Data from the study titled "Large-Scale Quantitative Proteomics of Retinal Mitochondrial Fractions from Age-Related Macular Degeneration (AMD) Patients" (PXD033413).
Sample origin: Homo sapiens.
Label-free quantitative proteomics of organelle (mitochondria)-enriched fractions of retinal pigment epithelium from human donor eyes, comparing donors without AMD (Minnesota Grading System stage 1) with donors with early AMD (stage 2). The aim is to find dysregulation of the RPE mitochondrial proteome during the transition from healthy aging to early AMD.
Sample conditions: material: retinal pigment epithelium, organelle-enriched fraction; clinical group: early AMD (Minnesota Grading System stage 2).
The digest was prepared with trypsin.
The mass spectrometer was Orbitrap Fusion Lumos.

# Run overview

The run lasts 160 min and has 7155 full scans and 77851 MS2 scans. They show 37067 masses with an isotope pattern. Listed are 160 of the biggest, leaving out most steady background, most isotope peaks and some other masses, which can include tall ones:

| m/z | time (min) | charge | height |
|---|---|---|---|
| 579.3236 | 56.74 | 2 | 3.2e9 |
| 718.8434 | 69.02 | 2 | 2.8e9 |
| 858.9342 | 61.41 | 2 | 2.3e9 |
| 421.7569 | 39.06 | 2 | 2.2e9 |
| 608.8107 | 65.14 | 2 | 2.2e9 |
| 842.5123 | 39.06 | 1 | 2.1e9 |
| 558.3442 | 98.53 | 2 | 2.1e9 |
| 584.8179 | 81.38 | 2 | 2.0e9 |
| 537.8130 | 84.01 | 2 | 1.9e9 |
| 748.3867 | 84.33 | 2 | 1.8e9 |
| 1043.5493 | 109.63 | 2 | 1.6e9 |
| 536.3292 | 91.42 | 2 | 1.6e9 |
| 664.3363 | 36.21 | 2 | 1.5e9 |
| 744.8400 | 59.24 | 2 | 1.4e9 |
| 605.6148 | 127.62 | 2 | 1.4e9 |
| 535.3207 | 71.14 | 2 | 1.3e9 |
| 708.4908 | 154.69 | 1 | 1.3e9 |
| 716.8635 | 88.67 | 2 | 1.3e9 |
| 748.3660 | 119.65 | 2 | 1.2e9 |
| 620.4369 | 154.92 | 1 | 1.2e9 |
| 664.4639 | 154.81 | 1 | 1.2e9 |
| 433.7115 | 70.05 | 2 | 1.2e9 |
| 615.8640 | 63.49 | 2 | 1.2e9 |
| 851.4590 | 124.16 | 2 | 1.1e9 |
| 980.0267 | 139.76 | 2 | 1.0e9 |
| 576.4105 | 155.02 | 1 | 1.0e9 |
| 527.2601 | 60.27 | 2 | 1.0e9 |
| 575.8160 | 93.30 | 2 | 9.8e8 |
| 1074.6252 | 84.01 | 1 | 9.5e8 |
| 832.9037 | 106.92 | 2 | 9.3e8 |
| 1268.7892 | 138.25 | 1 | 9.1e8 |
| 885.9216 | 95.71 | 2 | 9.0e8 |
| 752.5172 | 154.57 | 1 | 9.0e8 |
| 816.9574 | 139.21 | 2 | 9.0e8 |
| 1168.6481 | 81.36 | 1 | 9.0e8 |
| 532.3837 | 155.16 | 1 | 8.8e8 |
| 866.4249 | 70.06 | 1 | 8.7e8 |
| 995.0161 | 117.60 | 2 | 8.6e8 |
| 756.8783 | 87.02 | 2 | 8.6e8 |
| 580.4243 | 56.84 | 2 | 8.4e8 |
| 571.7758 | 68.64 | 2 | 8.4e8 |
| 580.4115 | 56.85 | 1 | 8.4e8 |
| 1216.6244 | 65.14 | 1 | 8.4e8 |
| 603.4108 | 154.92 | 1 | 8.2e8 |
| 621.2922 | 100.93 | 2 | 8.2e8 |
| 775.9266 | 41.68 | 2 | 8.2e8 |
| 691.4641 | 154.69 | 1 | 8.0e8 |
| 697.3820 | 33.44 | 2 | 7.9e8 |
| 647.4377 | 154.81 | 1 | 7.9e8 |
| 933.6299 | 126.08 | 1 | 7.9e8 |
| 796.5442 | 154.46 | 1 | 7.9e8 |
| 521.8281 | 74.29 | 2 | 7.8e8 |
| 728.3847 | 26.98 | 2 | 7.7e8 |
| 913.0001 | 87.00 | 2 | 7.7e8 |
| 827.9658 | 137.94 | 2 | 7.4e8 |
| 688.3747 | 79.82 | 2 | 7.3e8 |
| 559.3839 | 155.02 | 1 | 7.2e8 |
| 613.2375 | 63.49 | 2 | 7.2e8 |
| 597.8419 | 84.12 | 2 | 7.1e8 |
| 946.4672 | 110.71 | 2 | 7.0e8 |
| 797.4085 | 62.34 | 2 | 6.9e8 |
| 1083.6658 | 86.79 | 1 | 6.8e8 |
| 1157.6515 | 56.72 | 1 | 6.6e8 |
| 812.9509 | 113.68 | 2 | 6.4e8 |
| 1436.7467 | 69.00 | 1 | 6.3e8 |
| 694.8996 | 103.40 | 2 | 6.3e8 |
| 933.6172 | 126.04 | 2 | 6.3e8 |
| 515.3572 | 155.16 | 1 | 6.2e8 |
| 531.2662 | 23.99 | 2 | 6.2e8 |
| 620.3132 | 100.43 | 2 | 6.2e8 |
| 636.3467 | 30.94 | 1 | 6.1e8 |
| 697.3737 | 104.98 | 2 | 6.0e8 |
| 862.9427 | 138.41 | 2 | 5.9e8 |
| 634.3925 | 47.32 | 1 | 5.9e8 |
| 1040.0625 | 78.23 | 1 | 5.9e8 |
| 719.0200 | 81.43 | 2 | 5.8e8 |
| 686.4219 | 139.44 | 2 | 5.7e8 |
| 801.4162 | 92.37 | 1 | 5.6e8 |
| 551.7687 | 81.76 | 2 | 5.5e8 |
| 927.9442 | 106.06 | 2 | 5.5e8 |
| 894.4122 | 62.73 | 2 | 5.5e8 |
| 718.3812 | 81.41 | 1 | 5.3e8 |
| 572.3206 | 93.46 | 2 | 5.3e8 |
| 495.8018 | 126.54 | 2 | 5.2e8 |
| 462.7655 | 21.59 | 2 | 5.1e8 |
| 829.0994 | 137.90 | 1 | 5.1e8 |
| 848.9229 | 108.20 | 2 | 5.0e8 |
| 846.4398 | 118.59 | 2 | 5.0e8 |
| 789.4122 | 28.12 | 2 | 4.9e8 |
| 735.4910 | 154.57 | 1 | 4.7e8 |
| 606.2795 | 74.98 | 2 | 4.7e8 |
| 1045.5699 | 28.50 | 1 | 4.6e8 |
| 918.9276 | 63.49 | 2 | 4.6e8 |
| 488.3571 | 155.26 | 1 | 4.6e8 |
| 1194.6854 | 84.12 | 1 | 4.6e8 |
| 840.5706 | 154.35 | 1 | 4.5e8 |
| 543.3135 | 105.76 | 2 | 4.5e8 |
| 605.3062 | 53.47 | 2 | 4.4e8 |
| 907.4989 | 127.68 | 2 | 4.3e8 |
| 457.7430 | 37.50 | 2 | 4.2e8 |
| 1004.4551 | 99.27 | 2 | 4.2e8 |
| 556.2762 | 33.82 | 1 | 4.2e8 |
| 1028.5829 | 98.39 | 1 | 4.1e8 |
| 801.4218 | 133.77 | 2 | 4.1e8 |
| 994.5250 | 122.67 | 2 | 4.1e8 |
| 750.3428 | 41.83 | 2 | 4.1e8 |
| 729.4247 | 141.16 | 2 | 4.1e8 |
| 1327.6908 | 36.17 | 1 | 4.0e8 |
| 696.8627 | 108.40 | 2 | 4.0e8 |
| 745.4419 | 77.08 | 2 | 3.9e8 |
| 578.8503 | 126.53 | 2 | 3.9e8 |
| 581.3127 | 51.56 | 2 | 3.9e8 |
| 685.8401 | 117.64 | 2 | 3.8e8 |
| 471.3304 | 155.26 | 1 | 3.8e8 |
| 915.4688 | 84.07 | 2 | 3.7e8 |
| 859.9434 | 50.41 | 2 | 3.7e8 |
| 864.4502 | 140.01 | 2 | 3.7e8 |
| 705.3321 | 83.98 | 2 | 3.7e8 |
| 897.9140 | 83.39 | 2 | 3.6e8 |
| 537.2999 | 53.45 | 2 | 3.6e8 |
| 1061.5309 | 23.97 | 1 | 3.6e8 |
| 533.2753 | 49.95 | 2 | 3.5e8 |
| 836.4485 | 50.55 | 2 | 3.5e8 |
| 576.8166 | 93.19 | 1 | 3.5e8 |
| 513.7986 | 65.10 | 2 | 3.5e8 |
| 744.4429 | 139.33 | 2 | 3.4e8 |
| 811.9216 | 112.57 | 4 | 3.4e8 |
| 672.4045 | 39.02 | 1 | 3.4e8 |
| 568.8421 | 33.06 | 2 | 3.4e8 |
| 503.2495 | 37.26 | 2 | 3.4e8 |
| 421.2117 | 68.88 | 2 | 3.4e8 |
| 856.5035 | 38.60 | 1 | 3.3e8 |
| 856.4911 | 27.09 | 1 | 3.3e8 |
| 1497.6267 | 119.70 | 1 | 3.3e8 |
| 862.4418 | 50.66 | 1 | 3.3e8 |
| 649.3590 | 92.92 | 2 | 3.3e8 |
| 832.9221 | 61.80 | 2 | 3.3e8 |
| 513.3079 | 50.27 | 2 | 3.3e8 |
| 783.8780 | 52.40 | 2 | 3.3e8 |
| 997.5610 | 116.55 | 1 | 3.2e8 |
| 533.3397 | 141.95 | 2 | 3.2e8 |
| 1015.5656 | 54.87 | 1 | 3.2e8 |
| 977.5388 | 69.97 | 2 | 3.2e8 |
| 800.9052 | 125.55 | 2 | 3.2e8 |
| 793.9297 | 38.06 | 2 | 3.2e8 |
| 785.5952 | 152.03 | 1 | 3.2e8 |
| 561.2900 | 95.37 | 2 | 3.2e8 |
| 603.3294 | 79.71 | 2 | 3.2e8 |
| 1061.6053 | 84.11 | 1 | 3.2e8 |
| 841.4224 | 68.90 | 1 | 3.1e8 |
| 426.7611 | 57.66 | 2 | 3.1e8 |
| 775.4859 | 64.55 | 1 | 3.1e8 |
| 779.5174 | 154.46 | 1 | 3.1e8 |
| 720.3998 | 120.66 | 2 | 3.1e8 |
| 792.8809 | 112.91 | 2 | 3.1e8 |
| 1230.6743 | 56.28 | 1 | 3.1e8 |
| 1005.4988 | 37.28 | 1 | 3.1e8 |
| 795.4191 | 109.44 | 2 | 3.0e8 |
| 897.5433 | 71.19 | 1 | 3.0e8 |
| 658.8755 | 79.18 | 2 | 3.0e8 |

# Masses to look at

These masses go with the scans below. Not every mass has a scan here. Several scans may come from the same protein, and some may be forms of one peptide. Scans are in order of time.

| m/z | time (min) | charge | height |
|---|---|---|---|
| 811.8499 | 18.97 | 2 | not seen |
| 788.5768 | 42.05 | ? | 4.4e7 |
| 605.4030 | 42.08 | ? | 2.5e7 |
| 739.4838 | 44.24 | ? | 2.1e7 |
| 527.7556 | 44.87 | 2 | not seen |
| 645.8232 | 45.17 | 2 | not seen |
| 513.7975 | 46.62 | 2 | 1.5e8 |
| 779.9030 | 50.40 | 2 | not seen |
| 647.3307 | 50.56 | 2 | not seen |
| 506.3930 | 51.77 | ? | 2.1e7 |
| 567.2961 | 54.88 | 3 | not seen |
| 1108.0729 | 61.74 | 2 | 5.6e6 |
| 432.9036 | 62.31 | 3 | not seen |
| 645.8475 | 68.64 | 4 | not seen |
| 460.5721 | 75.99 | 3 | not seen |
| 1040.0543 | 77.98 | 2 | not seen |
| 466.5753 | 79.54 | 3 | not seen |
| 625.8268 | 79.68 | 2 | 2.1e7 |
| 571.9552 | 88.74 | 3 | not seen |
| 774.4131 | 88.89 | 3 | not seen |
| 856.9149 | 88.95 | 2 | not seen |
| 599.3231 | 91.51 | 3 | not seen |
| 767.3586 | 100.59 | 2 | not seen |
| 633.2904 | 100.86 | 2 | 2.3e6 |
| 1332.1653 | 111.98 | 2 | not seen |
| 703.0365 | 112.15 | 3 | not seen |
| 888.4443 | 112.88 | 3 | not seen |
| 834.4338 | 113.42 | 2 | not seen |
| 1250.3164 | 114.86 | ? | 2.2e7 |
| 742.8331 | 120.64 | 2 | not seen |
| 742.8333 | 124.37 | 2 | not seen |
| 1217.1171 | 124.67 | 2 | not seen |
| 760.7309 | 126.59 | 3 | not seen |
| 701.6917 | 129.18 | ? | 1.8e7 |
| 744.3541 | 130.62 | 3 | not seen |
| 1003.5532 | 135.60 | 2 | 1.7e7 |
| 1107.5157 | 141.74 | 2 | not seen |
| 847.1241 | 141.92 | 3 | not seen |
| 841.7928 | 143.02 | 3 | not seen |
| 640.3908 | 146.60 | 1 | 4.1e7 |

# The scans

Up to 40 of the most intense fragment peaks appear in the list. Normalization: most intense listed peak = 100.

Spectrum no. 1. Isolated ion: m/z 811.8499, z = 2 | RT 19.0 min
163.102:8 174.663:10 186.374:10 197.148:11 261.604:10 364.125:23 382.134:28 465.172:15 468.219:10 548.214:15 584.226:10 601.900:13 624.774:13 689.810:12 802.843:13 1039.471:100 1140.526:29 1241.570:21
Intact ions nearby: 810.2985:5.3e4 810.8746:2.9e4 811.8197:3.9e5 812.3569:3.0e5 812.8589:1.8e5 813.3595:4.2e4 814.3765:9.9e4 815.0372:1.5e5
Suggested sequence: EDHTTPEQNHVC(cam)R
Reliability: 0.90
Source protein: Monocarboxylate transporter 12 (SLC16A12, Q6ZSM3)
Peaks accounted for: 1039.471 y8 | 1140.526 y9 | 382.134 b3 | 364.125 b3-H2O | 1241.570 y10 | 465.172 b4-H2O | 802.843 precursor-H2O 2+ | 689.810 y11 2+ | 584.226 b5

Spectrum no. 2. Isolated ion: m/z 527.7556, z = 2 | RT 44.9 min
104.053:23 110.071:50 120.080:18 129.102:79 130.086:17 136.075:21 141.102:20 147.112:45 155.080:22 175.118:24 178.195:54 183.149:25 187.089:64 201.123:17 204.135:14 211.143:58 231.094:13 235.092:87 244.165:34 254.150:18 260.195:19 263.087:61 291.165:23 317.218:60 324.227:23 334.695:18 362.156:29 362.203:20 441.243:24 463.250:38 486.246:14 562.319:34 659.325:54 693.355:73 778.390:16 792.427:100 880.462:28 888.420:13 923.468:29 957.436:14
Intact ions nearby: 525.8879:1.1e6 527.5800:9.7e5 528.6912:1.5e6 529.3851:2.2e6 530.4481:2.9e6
Suggested sequence: MMVMVTASGK
Reliability: 0.99
Source protein: ER membrane protein complex subunit 1 (EMC1, Q8N766)
Peaks accounted for: 792.427 y8 | 235.092 a2 | 129.102 y1-H2O | 693.355 y7 | 263.087 b2 | 147.112 y1 | 463.250 y5 | 562.319 y6 | 923.468 y9 | 362.156 b3 | 104.053 imm(M) | 291.165 y3 | 362.203 y4 | 201.123 VT internal | 130.086 y1-NH3 | 204.135 y2

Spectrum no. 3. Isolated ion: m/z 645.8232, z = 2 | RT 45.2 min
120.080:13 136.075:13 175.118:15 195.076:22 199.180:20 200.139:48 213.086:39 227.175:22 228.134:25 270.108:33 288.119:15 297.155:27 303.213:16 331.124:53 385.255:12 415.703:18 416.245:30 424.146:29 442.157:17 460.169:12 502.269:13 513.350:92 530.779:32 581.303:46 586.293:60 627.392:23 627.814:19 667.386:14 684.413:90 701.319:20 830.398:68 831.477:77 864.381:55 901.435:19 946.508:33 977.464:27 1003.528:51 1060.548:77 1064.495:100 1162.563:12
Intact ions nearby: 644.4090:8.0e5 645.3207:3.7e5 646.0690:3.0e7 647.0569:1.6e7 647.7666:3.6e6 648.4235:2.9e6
Suggested sequence: (ac)-STGGDFGNPLRK
Reliability: 0.99
Source protein: Ras-related protein Rab-6A (RAB6A, P20340)
Peaks accounted for: 513.350 y4 | 684.413 y6 | 831.477 y7 | 1060.548 y10 | 331.124 TGGD internal | 1003.528 y9 | 581.303 y11 2+ | 213.086 b2-H2O | 946.508 y8 | 270.108 b3-H2O | 530.779 y10 2+ | 416.245 y7 2+ | 627.392 y5 | 442.157 b5-H2O | 303.213 y2 | 288.119 b3 | 667.386 y6-NH3 | 120.080 imm(F) | 502.269 y9 2+ | 460.169 b5
Apparently also in the isolation window: NLSIYDGPEQR, 2+, precursor 646.31. Ions: 175.118 y1 | 228.134 b2 | 586.293 y5 | 701.319 y6 | 864.381 y7 | 977.464 y8 | 1064.495 y9

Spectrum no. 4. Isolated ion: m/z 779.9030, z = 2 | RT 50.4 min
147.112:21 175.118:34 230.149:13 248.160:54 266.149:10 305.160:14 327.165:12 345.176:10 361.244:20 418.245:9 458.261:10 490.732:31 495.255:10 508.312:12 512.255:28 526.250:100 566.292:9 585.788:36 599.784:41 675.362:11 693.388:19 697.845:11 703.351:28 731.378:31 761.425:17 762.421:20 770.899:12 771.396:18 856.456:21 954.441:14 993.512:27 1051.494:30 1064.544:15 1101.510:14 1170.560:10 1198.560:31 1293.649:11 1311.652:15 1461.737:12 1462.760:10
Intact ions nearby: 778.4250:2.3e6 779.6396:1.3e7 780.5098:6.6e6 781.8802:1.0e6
Suggested sequence: PPATQAHYGGAFLTK
Reliability: 0.99
Source protein: Retinol dehydrogenase 5 (RDH5, Q92781)
Peaks accounted for: 526.250 b11 2+ | 248.160 y2 | 599.784 b12 2+ | 490.732 b10 2+ | 731.378 y14 2+ | 1198.560 b12 | 1051.494 b11 | 703.351 b7 | 993.512 y9 | 856.456 y8 | 147.112 y1 | 361.244 y3 | 693.388 y7 | 771.396 precursor-NH3 2+ | 1311.652 b13 | 1064.544 y10 | 230.149 y2-H2O | 1461.737 y14 | 508.312 y4 | 770.899 precursor-H2O 2+ | 697.845 b14-H2O 2+ | 1293.649 y12 | 266.149 b3 | 1170.560 a12 | 495.255 b5 | 566.292 b6

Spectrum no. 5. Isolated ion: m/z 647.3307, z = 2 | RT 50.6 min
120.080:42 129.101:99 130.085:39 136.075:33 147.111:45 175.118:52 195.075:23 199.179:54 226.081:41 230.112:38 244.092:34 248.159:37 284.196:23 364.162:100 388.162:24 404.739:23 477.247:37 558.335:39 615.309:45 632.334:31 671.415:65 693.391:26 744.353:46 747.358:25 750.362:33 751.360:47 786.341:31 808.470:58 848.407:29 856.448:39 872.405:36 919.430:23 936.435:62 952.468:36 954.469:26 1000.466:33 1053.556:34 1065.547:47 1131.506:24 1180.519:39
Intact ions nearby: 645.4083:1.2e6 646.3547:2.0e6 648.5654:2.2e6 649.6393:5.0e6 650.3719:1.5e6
Against scan 4, this peptide measures about 265.14 Da lighter. The peaks in common include scan 4's y1, y2, y7 and y8. Shifted by that mass: scan 4's b5 to 230.112 (b2 here), b11 to 786.341 (b8 here).
Suggested sequence: TQAHYGGAFLTK
Reliability: 0.99
Source protein: Retinol dehydrogenase 5 (RDH5, Q92781)
Peaks accounted for: 129.101 y1-H2O | 147.111 y1 | 120.080 imm(F) | 856.448 y8 | 130.085 y1-NH3 | 230.112 b2 | 248.159 y2 | 136.075 imm(Y) | 786.341 b8 | 693.391 y7

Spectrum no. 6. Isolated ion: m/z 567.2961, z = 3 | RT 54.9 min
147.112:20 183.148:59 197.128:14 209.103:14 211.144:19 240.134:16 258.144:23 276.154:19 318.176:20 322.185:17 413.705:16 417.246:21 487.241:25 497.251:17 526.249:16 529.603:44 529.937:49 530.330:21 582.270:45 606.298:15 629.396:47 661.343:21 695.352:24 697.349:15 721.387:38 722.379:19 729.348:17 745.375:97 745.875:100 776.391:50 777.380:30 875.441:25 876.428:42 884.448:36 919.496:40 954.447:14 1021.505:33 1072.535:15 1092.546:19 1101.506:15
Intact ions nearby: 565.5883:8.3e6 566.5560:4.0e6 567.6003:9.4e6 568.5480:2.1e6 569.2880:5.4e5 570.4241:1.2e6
Suggested sequence: LPPATQAHYGGAFLT(fo)K
Reliability: 0.90
Source protein: Retinol dehydrogenase 5 (RDH5, Q92781)
Peaks accounted for: 745.875 y14 2+ iso1 | 745.375 y14 2+ | 183.148 a2 | 529.937 y15 3+ iso1 | 529.603 y15 3+ | 721.387 y7 | 884.448 y8 | 1021.505 y9 | 777.380 b15 2+ | 258.144 y2-H2O | 147.112 y1 | 1092.546 y10 | 276.154 y2 | 211.144 b2 | 497.251 y14 3+ | 606.298 PATQAH internal

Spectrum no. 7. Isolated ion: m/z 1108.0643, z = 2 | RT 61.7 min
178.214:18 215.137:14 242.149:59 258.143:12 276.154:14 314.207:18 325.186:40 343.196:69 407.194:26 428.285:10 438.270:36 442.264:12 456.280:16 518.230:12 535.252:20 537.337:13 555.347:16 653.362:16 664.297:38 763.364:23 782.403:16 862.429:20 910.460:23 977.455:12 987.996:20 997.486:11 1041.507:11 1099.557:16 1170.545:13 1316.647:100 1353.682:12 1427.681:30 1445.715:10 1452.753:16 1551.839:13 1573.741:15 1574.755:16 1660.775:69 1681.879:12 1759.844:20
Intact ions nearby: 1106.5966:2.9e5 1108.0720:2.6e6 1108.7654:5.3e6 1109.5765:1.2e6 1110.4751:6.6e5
Suggested sequence: LQTLVSEQPNKDVVEQMEK
Reliability: 0.99
Source protein: Kinectin (KTN1, Q86UP2)
Peaks accounted for: 1316.647 y11 | 1660.775 y14 | 343.196 b3 | 242.149 b2 | 325.186 b3-H2O | 664.297 y5 | 438.270 b4-H2O | 1427.681 y12-NH3 | 407.194 y3 | 763.364 y6 | 1759.844 y15 | 862.429 y7 | 535.252 y4 | 314.207 TLV internal | 555.347 b5 | 653.362 PNKDVV internal | 1452.753 b13 | 456.280 b4 | 1574.755 y13 iso1 | 1099.557 precursor-NH3 2+ | 1573.741 y13 | 276.154 y2 | 215.137 TL internal | 537.337 b5-H2O | 1551.839 b14 | 258.143 y2-H2O | 518.230 y4-NH3 | 977.455 y8 | 442.264 QTLV internal | 428.285 a4

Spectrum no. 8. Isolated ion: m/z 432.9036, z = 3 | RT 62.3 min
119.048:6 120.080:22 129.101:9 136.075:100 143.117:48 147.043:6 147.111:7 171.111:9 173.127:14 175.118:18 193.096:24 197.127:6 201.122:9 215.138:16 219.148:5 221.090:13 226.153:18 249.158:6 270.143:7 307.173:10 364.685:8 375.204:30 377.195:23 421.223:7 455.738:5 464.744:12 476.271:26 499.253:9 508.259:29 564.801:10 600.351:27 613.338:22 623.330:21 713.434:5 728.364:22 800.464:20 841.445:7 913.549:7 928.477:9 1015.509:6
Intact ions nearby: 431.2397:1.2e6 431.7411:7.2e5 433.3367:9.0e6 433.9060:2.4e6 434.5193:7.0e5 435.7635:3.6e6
Suggested sequence: YGYLSLPKPMK
Reliability: 0.99
Source protein: Alpha-catulin (CTNNAL1, Q9UBT7)
Peaks accounted for: 136.075 imm(Y) | 375.204 y3 | 600.351 y5 | 193.096 a2 | 800.464 y7 | 221.090 b2 | 129.101 y1-H2O | 913.549 y8 | 147.111 y1 | 713.434 y6
Apparently also in the isolation window: GLLSSLDHTSIR, 3+, precursor 433.57. Ions: 171.111 b2 | 175.118 y1 | 613.338 y5 | 728.364 y6 | 841.445 y7 | 928.477 y8 | 1015.509 y9

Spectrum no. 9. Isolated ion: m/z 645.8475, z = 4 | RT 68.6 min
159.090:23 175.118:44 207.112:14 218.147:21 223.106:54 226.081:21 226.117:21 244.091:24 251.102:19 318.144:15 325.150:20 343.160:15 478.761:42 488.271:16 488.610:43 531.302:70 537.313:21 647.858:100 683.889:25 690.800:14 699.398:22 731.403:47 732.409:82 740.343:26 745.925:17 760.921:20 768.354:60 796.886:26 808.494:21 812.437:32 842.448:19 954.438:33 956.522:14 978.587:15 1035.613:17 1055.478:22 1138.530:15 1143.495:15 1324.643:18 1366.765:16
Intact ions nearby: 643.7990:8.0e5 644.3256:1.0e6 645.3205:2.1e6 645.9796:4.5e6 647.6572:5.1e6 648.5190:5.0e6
Suggested sequence: VASSRLHTTLLDITDPQSVQQAAK as its M+1 isotope
Reliability: 0.60
Runners-up: other (0.40)
Source protein: Retinol dehydrogenase 5 (RDH5, Q92781), if the peptide is right
Peaks accounted for: 647.858 b12 2+ | 732.409 y7 iso1 | 731.403 y7 | 478.761 y9 2+ | 812.437 b15 2+ | 218.147 y2 | 745.925 b14-H2O 2+ | 956.522 y9

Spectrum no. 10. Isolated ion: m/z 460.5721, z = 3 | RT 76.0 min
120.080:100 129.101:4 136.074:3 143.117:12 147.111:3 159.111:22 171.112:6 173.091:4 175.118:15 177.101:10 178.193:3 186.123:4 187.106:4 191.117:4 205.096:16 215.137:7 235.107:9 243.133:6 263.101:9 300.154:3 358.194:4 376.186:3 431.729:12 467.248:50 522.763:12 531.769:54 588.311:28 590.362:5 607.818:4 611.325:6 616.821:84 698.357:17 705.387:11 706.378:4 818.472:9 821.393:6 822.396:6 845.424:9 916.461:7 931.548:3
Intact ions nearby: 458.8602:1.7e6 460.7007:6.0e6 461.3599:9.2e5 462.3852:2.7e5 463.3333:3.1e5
Suggested sequence: FGLEAFSD(-h2o)SLRR
Reliability: 0.60
Runners-up: FGLEAFSDS(-h2o)LRR (0.25); other (0.15)
The doubt is over which residue is modified.
Source protein: Retinol dehydrogenase 5 (RDH5, Q92781)
Peaks accounted for, assuming the first: 120.080 imm(F) | 616.821 y11 2+ | 531.769 y9 2+ | 467.248 y8 2+ | 588.311 y10 2+ | 698.357 y6-NH3 | 205.096 b2 | 175.118 y1 | 143.117 GL-CO internal | 522.763 y9-H2O 2+ | 431.729 y7 2+ | 177.101 a2 | 235.107 FS internal | 845.424 y7-NH3 | 215.137 LE-CO internal | 916.461 y8-NH3 | 243.133 LE internal | 611.325 y5-NH3 | 171.112 GL internal | 607.818 y11-H2O 2+ | 358.194 y6 2+ | 300.154 GLE internal

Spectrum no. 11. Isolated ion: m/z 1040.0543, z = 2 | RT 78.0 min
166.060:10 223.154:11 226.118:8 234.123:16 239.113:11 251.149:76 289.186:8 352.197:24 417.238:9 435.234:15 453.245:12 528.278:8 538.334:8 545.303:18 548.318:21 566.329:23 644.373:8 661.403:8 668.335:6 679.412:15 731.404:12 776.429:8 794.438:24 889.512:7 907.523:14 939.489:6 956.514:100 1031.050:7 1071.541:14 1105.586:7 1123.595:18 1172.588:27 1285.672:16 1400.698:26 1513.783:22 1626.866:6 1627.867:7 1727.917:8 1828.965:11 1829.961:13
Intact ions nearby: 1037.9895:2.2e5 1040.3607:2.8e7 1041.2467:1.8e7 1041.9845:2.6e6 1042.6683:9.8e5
Suggested sequence: LHTTLLDITDPQSVQQAAK
Reliability: 0.99
Source protein: Retinol dehydrogenase 5 (RDH5, Q92781)
Peaks accounted for: 956.514 y9 | 251.149 b2 | 1172.588 y11 | 1400.698 y13 | 794.438 b7 | 352.197 b3 | 566.329 b5 | 1513.783 y14 | 548.318 b5-H2O | 545.303 y5 | 1123.595 b10 | 1285.672 y12 | 679.412 b6 | 435.234 b4-H2O | 1071.541 y10 | 907.523 b8 | 1829.961 y17 iso1 | 453.245 b4 | 731.404 y7 | 239.113 HT internal | 1828.965 y17 | 223.154 a2 | 1727.917 y16 | 289.186 y3 | 226.118 PQ internal | 776.429 b7-H2O | 538.334 a5 | 528.278 y5-NH3 | 661.403 b6-H2O | 644.373 y6 | 1105.586 b10-H2O | 1031.050 precursor-H2O 2+ | 1627.867 y15 iso1 | 889.512 b8-H2O | 939.489 y9-NH3 | 1626.866 y15 | 668.335 PQSVQQ internal

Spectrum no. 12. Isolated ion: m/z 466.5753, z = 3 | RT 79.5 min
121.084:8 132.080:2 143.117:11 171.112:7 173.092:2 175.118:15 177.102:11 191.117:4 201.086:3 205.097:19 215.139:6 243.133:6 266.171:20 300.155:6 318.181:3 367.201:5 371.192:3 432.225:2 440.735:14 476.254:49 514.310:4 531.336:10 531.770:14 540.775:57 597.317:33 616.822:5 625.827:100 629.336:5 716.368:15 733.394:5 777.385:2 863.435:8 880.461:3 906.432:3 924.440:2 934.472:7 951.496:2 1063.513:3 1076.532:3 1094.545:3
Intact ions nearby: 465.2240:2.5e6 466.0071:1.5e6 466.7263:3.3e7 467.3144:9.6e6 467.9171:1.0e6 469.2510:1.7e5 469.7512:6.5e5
Suggested sequence: FGLEAFSDSLRR
Reliability: 0.99
Source protein: Retinol dehydrogenase 5 (RDH5, Q92781)
Peaks accounted for: 625.827 y11 2+ | 540.775 y9 2+ | 476.254 y8 2+ | 597.317 y10 2+ | 266.171 y4 2+ | 205.097 b2 | 175.118 y1 | 716.368 y6-NH3 | 440.735 y7 2+ | 531.770 y9-H2O 2+ | 177.102 a2 | 143.117 GL-CO internal | 531.336 y4 | 863.435 y7-NH3 | 934.472 y8-NH3 | 171.112 GL internal | 243.133 LE internal | 215.139 LE-CO internal | 300.155 GLE internal | 616.822 y11-H2O 2+ | 629.336 y5-NH3 | 733.394 y6 | 367.201 y6 2+ | 514.310 y4-NH3 | 371.192 GLEA internal | 1063.513 y9-NH3 | 880.461 y7 | 201.086 EA internal | 318.181 b3 | 173.092 EA-CO internal | 951.496 y8 | 432.225 y7-NH3 2+

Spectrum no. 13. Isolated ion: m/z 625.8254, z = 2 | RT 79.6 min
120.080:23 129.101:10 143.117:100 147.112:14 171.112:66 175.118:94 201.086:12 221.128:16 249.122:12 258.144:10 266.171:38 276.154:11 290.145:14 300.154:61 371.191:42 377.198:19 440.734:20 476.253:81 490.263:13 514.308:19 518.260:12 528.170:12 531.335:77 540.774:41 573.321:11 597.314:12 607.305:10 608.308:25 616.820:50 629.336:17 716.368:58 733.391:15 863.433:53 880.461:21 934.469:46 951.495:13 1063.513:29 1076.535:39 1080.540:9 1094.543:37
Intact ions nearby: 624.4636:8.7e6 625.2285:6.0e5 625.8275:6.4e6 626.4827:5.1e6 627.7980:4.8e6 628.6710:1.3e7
Relative to scan 12, this peptide measures about 147.07 Da lighter. Shared peaks include that scan's y4, y6, y7, y7 2+, y8, y8 2+, y9 2+ and y10 2+. Shifted by that mass: scan 12's b3 to 171.112 (b2 here).
Suggested sequence: GLEAFSDSLRR
Reliability: 0.99
Source protein: Retinol dehydrogenase 5 (RDH5, Q92781)
Peaks accounted for: 143.117 a2 | 175.118 y1 | 476.253 y8 2+ | 531.335 y4 | 171.112 b2 | 300.154 b3 | 716.368 y6-NH3 | 863.433 y7-NH3 | 616.820 precursor-H2O 2+ | 934.469 y8-NH3 | 371.191 b4 | 540.774 y9 2+ | 1076.535 b10 | 1063.513 y9-NH3 | 120.080 imm(F) | 880.461 y7 | 440.734 y7 2+ | 514.308 y4-NH3 | 629.336 y5-NH3 | 733.391 y6 | 951.495 y8 | 490.263 a5 | 518.260 b5 | 597.314 y10 2+ | 201.086 EA internal | 1080.540 y9

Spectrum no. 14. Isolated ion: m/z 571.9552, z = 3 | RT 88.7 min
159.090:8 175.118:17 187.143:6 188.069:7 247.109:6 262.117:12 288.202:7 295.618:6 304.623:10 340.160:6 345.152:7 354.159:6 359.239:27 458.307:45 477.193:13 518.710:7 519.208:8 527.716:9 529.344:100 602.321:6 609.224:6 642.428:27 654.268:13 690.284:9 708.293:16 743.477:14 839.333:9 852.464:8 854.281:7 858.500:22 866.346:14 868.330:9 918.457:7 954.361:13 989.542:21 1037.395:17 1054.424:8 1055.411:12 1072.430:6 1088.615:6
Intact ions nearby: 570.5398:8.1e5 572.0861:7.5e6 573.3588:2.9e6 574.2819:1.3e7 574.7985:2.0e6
Suggested sequence: QSEGHSVMDTLAVALR
Reliability: 0.99
Source protein: Rab effector MyRIP (MYRIP, Q8NFW9)
Peaks accounted for: 529.344 y5 | 458.307 y4 | 359.239 y3 | 642.428 y6 | 858.500 y8 | 989.542 y9 | 175.118 y1 | 708.293 b7-NH3 | 743.477 y7 | 954.361 b9-NH3 | 477.193 b9-H2O 2+ | 1055.411 b10-NH3 | 304.623 b6-H2O 2+ | 527.716 b10-H2O 2+ | 839.333 b8-NH3 | 1054.424 b10-H2O | 288.202 y2 | 1072.430 b10 | 354.159 b7-H2O 2+ | 609.224 b6-NH3 | 1088.615 y10

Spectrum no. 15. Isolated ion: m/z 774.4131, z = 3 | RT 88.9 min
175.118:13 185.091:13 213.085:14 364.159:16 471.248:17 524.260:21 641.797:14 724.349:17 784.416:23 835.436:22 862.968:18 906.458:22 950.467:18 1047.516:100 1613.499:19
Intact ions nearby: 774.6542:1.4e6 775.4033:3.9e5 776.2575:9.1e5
Suggested sequence: KNLVTISYPSGIPDGQLQAYR as its M+1 isotope
Reliability: 0.60
Runners-up: other (0.40)
Source protein: Ufm1-specific protease 2 (UFSP2, Q9NUQ7), if the peptide is right
Peaks accounted for: 1047.516 y9 | 835.436 y7 | 524.260 y9 2+ | 950.467 y8 | 213.085 PD internal | 175.118 y1 | 185.091 PS internal

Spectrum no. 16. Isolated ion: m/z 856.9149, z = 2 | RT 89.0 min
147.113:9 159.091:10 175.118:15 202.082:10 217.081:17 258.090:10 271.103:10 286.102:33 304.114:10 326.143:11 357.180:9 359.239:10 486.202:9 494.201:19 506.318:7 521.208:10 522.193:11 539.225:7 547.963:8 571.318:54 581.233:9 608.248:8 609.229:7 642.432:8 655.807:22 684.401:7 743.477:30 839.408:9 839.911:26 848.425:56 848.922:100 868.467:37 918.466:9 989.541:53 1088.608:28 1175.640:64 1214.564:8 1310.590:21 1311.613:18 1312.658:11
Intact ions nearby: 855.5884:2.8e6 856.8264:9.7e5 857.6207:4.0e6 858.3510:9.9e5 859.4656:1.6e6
Against scan 14, the neutral mass is about 1.03 Da lighter. Recurring here: that scan's y1, y3, y6, y7, y9 and y10.
Suggested sequence: (pyro)-QSEGH(ox)SVMDTLAVALR
Reliability: 0.50
Runners-up: (pyro)-QSEGHSVM(ox)DTLAVALR (0.35)
The doubt is over which residue is modified.
Source protein: Rab effector MyRIP (MYRIP, Q8NFW9)
Peaks accounted for, assuming the first: 1175.640 y11 | 989.541 y9 | 743.477 y7 | 1088.608 y10 | 175.118 y1 | 359.239 y3 | 642.432 y6

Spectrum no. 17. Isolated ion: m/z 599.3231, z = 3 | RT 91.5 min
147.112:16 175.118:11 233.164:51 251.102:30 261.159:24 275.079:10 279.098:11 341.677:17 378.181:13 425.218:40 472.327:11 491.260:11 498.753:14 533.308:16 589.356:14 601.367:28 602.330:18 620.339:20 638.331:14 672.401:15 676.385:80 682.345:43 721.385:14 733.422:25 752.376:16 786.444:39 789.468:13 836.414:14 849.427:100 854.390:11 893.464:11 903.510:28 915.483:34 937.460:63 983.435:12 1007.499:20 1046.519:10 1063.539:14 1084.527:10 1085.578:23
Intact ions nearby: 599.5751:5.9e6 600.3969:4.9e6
Suggested sequence: KFSAVSLC(cam)NISTEVLK
Reliability: 0.99
Source protein: Rab effector MyRIP (MYRIP, Q8NFW9)
Peaks accounted for: 676.385 y6 | 903.510 y8 | 733.422 b7 | 620.339 b6 | 1007.499 b9 | 602.330 b6-H2O | 752.376 y14-NH3 2+ | 533.308 b5 | 147.112 y1 | 589.356 y5 | 1063.539 y9 | 789.468 y7 | 893.464 b8 | 1046.519 y9-NH3
Apparently also in the isolation window: LFTDFVNDVK, 2+, precursor 599.31. Ions: 261.159 b2 | 721.385 y6 | 836.414 y7 | 937.460 y8 | 1084.527 y9

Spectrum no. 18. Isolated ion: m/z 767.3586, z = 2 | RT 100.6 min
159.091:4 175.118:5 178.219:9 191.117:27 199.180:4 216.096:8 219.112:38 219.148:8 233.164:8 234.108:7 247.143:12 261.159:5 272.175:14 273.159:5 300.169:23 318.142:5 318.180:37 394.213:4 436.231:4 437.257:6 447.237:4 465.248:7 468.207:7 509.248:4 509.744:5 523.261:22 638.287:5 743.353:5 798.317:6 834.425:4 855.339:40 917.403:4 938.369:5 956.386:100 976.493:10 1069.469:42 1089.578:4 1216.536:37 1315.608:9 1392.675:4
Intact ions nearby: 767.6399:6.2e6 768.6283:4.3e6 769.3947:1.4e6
Suggested sequence: AFVFITGC(cam)DSGFGR
Reliability: 0.99
Source protein: Retinol dehydrogenase 5 (RDH5, Q92781)
Peaks accounted for: 956.386 y9 | 1069.469 y10 | 855.339 y8 | 219.112 b2 | 318.180 b3 | 1216.536 y11 | 191.117 a2 | 300.169 b3-H2O | 523.261 y5 | 247.143 FV internal | 1315.608 y12 | 233.164 FI-CO internal | 219.148 FV-CO internal | 465.248 b4 | 798.317 y7 | 175.118 y1 | 638.287 y6 | 938.369 y9-H2O | 261.159 FI internal | 394.213 FVF internal | 436.231 y4 | 447.237 b4-H2O

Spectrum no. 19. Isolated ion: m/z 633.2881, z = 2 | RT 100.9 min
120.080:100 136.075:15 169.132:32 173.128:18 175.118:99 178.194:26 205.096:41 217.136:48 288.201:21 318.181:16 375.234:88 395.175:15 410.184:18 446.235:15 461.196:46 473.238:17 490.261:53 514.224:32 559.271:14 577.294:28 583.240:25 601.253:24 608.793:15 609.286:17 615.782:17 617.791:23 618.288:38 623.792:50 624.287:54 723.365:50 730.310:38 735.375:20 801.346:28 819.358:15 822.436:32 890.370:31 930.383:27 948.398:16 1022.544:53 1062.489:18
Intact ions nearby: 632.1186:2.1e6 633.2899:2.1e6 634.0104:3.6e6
Suggested sequence: no peptide assigned

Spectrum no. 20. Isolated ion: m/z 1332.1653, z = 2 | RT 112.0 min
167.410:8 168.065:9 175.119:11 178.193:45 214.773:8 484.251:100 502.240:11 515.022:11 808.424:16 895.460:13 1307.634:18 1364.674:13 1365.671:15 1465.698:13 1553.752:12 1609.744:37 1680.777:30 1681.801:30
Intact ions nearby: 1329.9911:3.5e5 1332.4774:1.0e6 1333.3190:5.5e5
Suggested sequence: VINATEELIAGSTGPWESPQVPPDR
Reliability: 0.90
Source protein: Rab effector MyRIP (MYRIP, Q8NFW9)
Peaks accounted for: 484.251 y4 | 1609.744 y15 | 1680.777 y16 | 1307.634 y11 | 808.424 y7 | 1365.671 y12 iso1 | 1465.698 y13 | 1364.674 y12 | 895.460 y8 | 175.119 y1

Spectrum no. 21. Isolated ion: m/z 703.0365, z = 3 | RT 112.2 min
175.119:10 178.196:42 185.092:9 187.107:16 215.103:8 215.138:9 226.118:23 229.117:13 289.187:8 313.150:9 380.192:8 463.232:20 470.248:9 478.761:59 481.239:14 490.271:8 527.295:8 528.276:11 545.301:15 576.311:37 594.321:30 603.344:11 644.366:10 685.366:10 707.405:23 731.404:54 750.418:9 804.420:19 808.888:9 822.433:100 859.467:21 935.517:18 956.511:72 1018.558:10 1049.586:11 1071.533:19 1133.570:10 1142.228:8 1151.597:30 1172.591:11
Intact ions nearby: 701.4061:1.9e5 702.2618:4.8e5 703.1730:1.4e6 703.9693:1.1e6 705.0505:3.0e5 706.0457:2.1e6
Compared with scan 11, the neutral mass is about 27.99 Da heavier. Recurring here: that scan's y3, y5, y6, y7, y9, y10 and y11. Shifted by that mass: that scan's b3 to 380.192, b4 to 481.239, b5 to 594.321, b6 to 707.405, b7 to 822.433.
Suggested sequence: (fo)-LHTTLLDITDPQSVQQAAK
Reliability: 0.85
Runners-up: LHT(fo)TLLDITDPQSVQQAAK (0.05)
The doubt is over which residue is modified.
Source protein: Retinol dehydrogenase 5 (RDH5, Q92781)
Peaks accounted for, assuming the first: 822.433 b7 | 956.511 y9 | 478.761 y9 2+ | 731.404 y7 | 1151.597 b10 | 594.321 b5 | 707.405 b6 | 226.118 PQ internal | 859.467 y8 | 463.232 b4-H2O | 804.420 b7-H2O | 1071.533 y10 | 935.517 b8 | 187.107 SV internal | 545.301 y5 | 481.239 b4 | 229.117 LD internal | 528.276 y5-NH3 | 1172.591 y11 | 1018.558 b9-H2O | 1133.570 b10-H2O | 644.366 y6 | 215.138 TL internal | 470.248 y9-NH3 2+ | 313.150 PQS internal | 380.192 b3 | 289.187 y3

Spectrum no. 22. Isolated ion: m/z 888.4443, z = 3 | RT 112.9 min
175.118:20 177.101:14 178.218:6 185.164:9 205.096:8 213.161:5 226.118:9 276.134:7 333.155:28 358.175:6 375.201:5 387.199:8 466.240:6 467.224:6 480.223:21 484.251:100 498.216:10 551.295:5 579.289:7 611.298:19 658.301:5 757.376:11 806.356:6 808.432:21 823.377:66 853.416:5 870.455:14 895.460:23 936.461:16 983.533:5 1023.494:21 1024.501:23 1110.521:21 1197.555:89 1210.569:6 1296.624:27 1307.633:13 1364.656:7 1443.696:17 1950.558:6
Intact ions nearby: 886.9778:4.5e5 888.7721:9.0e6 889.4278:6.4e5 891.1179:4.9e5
Same neutral mass as scan 20, at another charge. Recurring here: that scan's y1, y4, y7, y8, y11 and y12.
Suggested sequence: VINATEELIAGSTGPWESPQVPPDR
Reliability: 0.99
Source protein: Rab effector MyRIP (MYRIP, Q8NFW9)
Peaks accounted for: 484.251 y4 | 895.460 y8 | 1024.501 y9 | 808.432 y7 | 175.118 y1 | 611.298 b6-NH3 | 870.455 b8 | 1307.633 y11 | 757.376 b7 | 226.118 PQ internal | 185.164 a2 | 387.199 y3 | 1364.656 y12 | 466.240 y4-H2O | 467.224 y4-NH3 | 1210.569 y10 | 853.416 b8-NH3 | 213.161 b2 | 983.533 b9

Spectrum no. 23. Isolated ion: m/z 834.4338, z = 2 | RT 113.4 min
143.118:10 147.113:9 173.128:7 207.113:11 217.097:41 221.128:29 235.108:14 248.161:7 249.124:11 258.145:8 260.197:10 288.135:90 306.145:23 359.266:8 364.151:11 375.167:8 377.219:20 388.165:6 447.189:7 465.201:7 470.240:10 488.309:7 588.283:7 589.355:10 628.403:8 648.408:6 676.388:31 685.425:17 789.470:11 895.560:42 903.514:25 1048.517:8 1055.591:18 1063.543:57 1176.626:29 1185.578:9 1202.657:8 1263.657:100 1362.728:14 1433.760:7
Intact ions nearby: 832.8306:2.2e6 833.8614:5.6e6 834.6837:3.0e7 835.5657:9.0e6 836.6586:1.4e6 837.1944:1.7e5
Compared with scan 17, this peptide measures about 128.09 Da lighter. The peaks in common include that scan's y1, y5, y6, y7, y8 and y9.
Suggested sequence: FSAVSLC(cam)NISTEVLK
Reliability: 0.99
Source protein: Rab effector MyRIP (MYRIP, Q8NFW9)
Peaks accounted for: 1263.657 y11 | 288.135 b3-H2O | 1063.543 y9 | 217.097 b2-H2O | 676.388 y6 | 1176.626 y10 | 903.514 y8 | 306.145 b3 | 1362.728 y12 | 235.108 b2 | 207.113 a2 | 789.470 y7 | 589.355 y5 | 260.197 y2 | 147.113 y1 | 258.145 SAV internal | 359.266 y3 | 1433.760 y13 | 488.309 y4 | 388.165 LC(cam)N internal

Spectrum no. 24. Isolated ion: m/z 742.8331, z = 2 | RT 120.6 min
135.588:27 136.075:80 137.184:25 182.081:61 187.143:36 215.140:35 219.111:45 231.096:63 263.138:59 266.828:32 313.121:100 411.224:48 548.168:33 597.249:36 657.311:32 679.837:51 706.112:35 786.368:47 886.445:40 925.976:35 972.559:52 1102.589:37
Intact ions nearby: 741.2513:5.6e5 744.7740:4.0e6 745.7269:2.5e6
Suggested sequence: DLM(ox)EPALESAVMY
Reliability: 0.90
Source protein: Rab effector MyRIP (MYRIP, Q8NFW9)
Peaks accounted for: 313.121 y2 | 136.075 imm(Y) | 182.081 y1 | 411.224 EPAL internal | 786.368 b7

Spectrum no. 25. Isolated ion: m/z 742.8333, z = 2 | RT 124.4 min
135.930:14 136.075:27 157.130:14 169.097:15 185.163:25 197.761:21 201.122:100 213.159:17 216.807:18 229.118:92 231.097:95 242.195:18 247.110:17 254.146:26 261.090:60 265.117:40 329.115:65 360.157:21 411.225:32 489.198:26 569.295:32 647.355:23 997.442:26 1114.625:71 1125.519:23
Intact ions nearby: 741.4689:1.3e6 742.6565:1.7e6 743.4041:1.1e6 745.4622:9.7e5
Suggested sequence: DLMEPALESAVM(ox)Y
Reliability: 0.90
Source protein: Rab effector MyRIP (MYRIP, Q8NFW9)
Peaks accounted for: 201.122 a2 | 229.118 b2 | 329.115 y2 | 265.117 y2-CH4SO | 411.225 EPAL internal | 136.075 imm(Y) | 489.198 b4 | 1125.519 y10 | 360.157 b3

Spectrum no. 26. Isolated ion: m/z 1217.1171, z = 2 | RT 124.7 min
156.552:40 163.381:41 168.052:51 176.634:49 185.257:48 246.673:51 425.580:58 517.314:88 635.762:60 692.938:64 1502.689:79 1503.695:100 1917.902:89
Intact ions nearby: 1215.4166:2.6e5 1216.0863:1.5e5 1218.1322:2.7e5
Suggested sequence: KQFLPVAFPVGNAFSYYQSNR
Reliability: 0.60
Runners-up: other (0.40)
Source protein: Endoplasmic reticulum transmembrane helix translocase (ATP13A1, Q9HD20), if the peptide is right
Peaks accounted for: 1503.695 y13 iso1 | 517.314 b4 | 1502.689 y13

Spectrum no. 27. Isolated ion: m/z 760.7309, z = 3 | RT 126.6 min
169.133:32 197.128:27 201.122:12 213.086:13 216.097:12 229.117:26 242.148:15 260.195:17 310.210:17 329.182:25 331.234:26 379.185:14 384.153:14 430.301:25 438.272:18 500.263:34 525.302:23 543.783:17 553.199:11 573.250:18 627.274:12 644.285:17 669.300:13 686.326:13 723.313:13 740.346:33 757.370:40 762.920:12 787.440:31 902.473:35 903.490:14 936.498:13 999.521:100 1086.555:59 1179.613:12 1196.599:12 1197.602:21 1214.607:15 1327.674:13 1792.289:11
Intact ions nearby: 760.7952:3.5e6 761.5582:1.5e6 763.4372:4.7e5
Suggested sequence: LDETNLAPVLQSPDGNWVALK
Reliability: 0.99
Source protein: Rab effector MyRIP (MYRIP, Q8NFW9)
Peaks accounted for: 999.521 y9 | 1086.555 y10 | 757.370 b7 | 902.473 y8 | 500.263 y9 2+ | 740.346 b7-NH3 | 169.133 PV-CO internal | 787.440 y7 | 197.128 PV internal | 331.234 y3 | 229.117 b2 | 430.301 y4 | 329.182 TNL internal | 525.302 PVLQS internal | 1197.602 y11-NH3 | 438.272 PVLQ internal | 573.250 b5 | 310.210 PVL internal | 543.783 y10 2+ | 260.195 y2 | 242.148 LQ internal | 1214.607 y11 | 686.326 b6 | 213.086 PD internal | 1327.674 y12 | 669.300 b6-NH3 | 1196.599 y11-H2O | 201.122 a2 | 216.097 TN internal

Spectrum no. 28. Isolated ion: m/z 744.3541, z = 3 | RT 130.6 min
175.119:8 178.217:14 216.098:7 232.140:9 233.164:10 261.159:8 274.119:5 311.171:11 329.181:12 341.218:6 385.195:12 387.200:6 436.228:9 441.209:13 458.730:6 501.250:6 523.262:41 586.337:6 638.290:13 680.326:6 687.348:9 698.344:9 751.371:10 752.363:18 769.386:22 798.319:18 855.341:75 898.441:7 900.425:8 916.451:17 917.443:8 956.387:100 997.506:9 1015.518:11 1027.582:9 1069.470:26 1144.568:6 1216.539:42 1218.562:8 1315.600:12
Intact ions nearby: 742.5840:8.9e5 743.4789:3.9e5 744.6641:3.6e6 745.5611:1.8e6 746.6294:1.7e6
Relative to scan 18, the neutral mass is about 697.34 Da heavier. The peaks in common include scan 18's y5, y6, y7, y8, y9, y10, y11 and y12. Shifted by that mass: that scan's b2 to 916.451 (b9 here), b3 to 1015.518 (b10 here).
Suggested sequence: QSLPASNAFVFITGC(cam)DSGFGR
Reliability: 0.99
Source protein: Retinol dehydrogenase 5 (RDH5, Q92781)
Peaks accounted for: 956.387 y9 | 855.341 y8 | 1216.539 y11 | 523.262 y5 | 1069.470 y10 | 769.386 b8 | 798.319 y7 | 752.363 b8-NH3 | 916.451 b9 | 441.209 PASNA internal | 638.290 y6 | 329.181 b3 | 1315.600 y12 | 311.171 b3-H2O | 1015.518 b10 | 233.164 FI-CO internal | 751.371 b8-H2O | 436.228 y4 | 232.140 y2 | 698.344 b7 | 997.506 b10-H2O | 261.159 FI internal | 175.119 y1 | 216.098 b2 | 898.441 b9-H2O | 1144.568 b11-H2O

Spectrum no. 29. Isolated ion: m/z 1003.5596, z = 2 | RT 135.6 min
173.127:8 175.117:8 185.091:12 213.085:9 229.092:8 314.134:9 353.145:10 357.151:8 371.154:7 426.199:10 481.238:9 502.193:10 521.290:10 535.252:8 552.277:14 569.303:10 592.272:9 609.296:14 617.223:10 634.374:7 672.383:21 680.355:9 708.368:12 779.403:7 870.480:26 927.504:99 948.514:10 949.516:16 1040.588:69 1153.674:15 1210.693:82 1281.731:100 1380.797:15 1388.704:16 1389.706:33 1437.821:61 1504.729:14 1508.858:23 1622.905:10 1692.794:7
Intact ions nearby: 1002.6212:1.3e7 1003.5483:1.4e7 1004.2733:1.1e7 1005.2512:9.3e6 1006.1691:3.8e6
Suggested sequence: GLVNNAGVAGIIGPTPWLTR
Reliability: 0.99
Source protein: Retinol dehydrogenase 5 (RDH5, Q92781)
Peaks accounted for: 1281.731 y12 | 927.504 y8 | 1210.693 y11 | 1040.588 y9 | 1437.821 y14 | 870.480 y7 | 1508.858 y15 | 672.383 y5 | 949.516 b11-NH3 | 1380.797 y13 | 1153.674 y10 | 552.277 b6-NH3 | 609.296 b7-NH3 | 708.368 b8-NH3 | 569.303 b6 | 1622.905 y16 | 481.238 b5-NH3 | 175.117 y1 | 229.092 NN internal | 357.151 NNAG internal | 779.403 b9-NH3

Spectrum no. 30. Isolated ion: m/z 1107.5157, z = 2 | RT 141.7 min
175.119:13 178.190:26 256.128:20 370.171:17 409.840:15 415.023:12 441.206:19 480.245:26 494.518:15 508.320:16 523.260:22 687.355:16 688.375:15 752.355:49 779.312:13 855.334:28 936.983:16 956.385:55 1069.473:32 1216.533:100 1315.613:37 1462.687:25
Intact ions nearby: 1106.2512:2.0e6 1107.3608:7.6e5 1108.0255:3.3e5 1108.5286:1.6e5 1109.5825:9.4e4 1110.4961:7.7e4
Compared with scan 28, the neutral mass is about 17.02 Da lighter. The peaks in common include scan 28's y1, y5, y8, y9, y10, y11 and y12. Moved by the same mass: scan 28's b8 to 752.355.
Suggested sequence: (pyro)-QSLPASNAFVFITGC(cam)DSGFGR
Reliability: 0.90
Source protein: Retinol dehydrogenase 5 (RDH5, Q92781)
Peaks accounted for: 1216.533 y11 | 956.385 y9 | 752.355 b8 | 1315.613 y12 | 1069.473 y10 | 855.334 y8 | 480.245 b5 | 1462.687 y13 | 523.260 y5 | 256.128 PAS internal | 441.206 PASNA internal | 370.171 PASN internal | 175.119 y1

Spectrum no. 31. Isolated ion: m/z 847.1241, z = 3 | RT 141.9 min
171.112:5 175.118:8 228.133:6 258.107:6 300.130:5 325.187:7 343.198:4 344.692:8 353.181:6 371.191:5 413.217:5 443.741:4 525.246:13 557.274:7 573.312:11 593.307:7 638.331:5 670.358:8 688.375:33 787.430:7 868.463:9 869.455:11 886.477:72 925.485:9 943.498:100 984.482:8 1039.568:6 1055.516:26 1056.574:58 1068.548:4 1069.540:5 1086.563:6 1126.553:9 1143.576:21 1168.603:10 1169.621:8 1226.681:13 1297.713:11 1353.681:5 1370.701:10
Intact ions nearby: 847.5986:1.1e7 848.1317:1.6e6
Suggested sequence: EAGLFGLVNNAGVAGIIGPTPW(ox)LTR
Reliability: 0.60
Runners-up: EAGLFGLVNNAGVAGIIGPTP(ox)WLTR (0.10); other (0.30)
The doubt is over which residue is modified.
Source protein: Retinol dehydrogenase 5 (RDH5, Q92781), if the peptide is right
Peaks accounted for, assuming the first: 943.498 y8 | 886.477 y7 | 1056.574 y9 | 688.375 b7 | 1143.576 b12 | 1226.681 y11 | 573.312 y4-H2O | 1297.713 y12 | 869.455 y7-NH3 | 1370.701 b15 | 925.485 y8-H2O | 1126.553 b12-NH3 | 868.463 y7-H2O | 670.358 b7-H2O | 175.118 y1 | 344.692 y5 2+ | 787.430 b8 | 557.274 b6-H2O | 1086.563 b11 | 228.133 AGV internal | 258.107 b3 | 353.181 b4-H2O | 1039.568 y9-NH3 | 413.217 PW(ox)L internal | 1353.681 b15-NH3 | 300.130 NNA internal | 171.112 GL internal | 371.191 b4 | 1069.540 b11-NH3 | 443.741 y7 2+ | 1068.548 b11-H2O | 343.198 a4

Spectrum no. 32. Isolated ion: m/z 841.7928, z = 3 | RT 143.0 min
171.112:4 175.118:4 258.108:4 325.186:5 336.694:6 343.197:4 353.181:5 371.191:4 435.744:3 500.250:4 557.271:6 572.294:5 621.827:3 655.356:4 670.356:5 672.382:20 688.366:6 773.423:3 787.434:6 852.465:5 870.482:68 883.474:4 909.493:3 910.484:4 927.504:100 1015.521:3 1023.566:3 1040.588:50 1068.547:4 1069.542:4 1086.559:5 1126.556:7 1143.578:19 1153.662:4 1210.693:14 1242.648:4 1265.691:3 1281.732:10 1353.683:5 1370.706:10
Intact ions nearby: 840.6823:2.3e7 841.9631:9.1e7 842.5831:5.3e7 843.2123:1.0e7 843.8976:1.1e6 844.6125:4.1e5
Against scan 29, this peptide measures about 517.25 Da heavier. The peaks in common include that scan's y1, y5, y7, y8, y9, y10, y11 and y12. Moved by the same mass: scan 29's b6 to 1086.559 (b11 here).
Suggested sequence: EAGLFGLVNNAGVAGIIGPTPWLTR
Reliability: 0.99
Source protein: Retinol dehydrogenase 5 (RDH5, Q92781)
Peaks accounted for: 927.504 y8 | 870.482 y7 | 1040.588 y9 | 672.382 y5 | 1143.578 b12 | 1210.693 y11 | 1281.732 y12 | 1370.706 b15 | 1126.556 b12-NH3 | 336.694 y5 2+ | 787.434 b8 | 688.366 b7 | 557.271 b6-H2O | 1353.683 b15-NH3 | 1086.559 b11 | 852.465 y7-H2O | 670.356 b7-H2O | 353.181 b4-H2O | 500.250 b5-H2O | 171.112 GL internal | 258.108 b3 | 1069.542 b11-H2O iso1 | 910.484 y8-NH3 | 655.356 y5-NH3 | 1242.648 b13 | 1153.662 y10 | 371.191 b4 | 343.197 a4 | 175.118 y1 | 1068.547 b11-H2O | 883.474 b9-H2O | 1015.521 b10 | 909.493 y8-H2O | 435.744 y7 2+ | 773.423 y6 | 1023.566 y9-NH3

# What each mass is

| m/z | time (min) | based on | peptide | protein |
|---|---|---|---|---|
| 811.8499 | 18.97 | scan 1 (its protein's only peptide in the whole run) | EDHTTPEQNHVC(cam)R | SLC16A12 (rests on one peptide) |
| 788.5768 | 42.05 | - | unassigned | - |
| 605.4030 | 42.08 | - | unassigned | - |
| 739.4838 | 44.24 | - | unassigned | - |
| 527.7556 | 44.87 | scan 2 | MMVMVTASGK | EMC1 |
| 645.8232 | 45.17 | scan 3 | (ac)-STGGDFGNPLRK | RAB6A |
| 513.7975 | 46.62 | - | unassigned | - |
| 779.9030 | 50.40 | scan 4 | PPATQAHYGGAFLTK | RDH5 |
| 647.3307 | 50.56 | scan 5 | TQAHYGGAFLTK | RDH5 |
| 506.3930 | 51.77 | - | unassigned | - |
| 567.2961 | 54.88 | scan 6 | LPPATQAHYGGAFLT(fo)K | RDH5 |
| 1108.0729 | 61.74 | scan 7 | LQTLVSEQPNKDVVEQMEK | KTN1 |
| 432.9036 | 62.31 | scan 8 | YGYLSLPKPMK | CTNNAL1 |
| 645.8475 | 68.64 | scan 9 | VASSRLHTTLLDITDPQSVQQAAK as its M+1 isotope (uncertain) | RDH5, if the peptide is right |
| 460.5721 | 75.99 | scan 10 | FGLEAFSD(-h2o)SLRR (site uncertain) | RDH5 |
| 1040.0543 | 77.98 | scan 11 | LHTTLLDITDPQSVQQAAK | RDH5 |
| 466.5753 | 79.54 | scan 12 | FGLEAFSDSLRR | RDH5 |
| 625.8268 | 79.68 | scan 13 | GLEAFSDSLRR | RDH5 |
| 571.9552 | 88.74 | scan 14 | QSEGHSVMDTLAVALR | MYRIP |
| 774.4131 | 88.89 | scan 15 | KNLVTISYPSGIPDGQLQAYR as its M+1 isotope (uncertain) | UFSP2, if the peptide is right |
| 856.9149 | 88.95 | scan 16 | (pyro)-QSEGH(ox)SVMDTLAVALR (site uncertain) | MYRIP |
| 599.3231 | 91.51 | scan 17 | KFSAVSLC(cam)NISTEVLK | MYRIP |
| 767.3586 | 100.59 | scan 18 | AFVFITGC(cam)DSGFGR | RDH5 |
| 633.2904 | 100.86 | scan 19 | unassigned | - |
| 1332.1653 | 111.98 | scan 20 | VINATEELIAGSTGPWESPQVPPDR | MYRIP |
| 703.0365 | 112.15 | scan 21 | (fo)-LHTTLLDITDPQSVQQAAK (site uncertain) | RDH5 |
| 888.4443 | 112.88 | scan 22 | VINATEELIAGSTGPWESPQVPPDR | MYRIP |
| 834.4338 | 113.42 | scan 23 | FSAVSLC(cam)NISTEVLK | MYRIP |
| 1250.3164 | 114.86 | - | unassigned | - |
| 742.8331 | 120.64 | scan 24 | DLM(ox)EPALESAVMY | MYRIP |
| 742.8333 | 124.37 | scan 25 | DLMEPALESAVM(ox)Y | MYRIP |
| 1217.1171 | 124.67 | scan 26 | KQFLPVAFPVGNAFSYYQSNR (uncertain) | ATP13A1, if the peptide is right |
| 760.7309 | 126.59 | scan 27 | LDETNLAPVLQSPDGNWVALK | MYRIP |
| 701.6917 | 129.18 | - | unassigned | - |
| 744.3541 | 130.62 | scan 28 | QSLPASNAFVFITGC(cam)DSGFGR | RDH5 |
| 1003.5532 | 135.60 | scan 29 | GLVNNAGVAGIIGPTPWLTR | RDH5 |
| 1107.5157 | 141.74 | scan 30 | (pyro)-QSLPASNAFVFITGC(cam)DSGFGR | RDH5 |
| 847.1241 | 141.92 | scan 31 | EAGLFGLVNNAGVAGIIGPTPW(ox)LTR (uncertain) | RDH5, if the peptide is right |
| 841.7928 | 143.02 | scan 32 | EAGLFGLVNNAGVAGIIGPTPWLTR | RDH5 |
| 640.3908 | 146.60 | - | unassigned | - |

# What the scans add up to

- Scans 4, 5, 6, 10, 11, 12, 13, 18, 21, 28, 29, 30 and 32: 10 peptides of Retinol dehydrogenase 5 (RDH5, Q92781). These scans cover residues 22-42, 76-94, 102-126, 180-191 and 229-244 of its 318 residues. Scans 9 and 31 may belong here too.
- Scans 14, 16, 17, 20, 22, 23, 24, 25 and 27: 6 peptides of Rab effector MyRIP (MYRIP, Q8NFW9). These scans cover residues 181-196, 339-359, 636-676 and 847-859 of its 859 residues.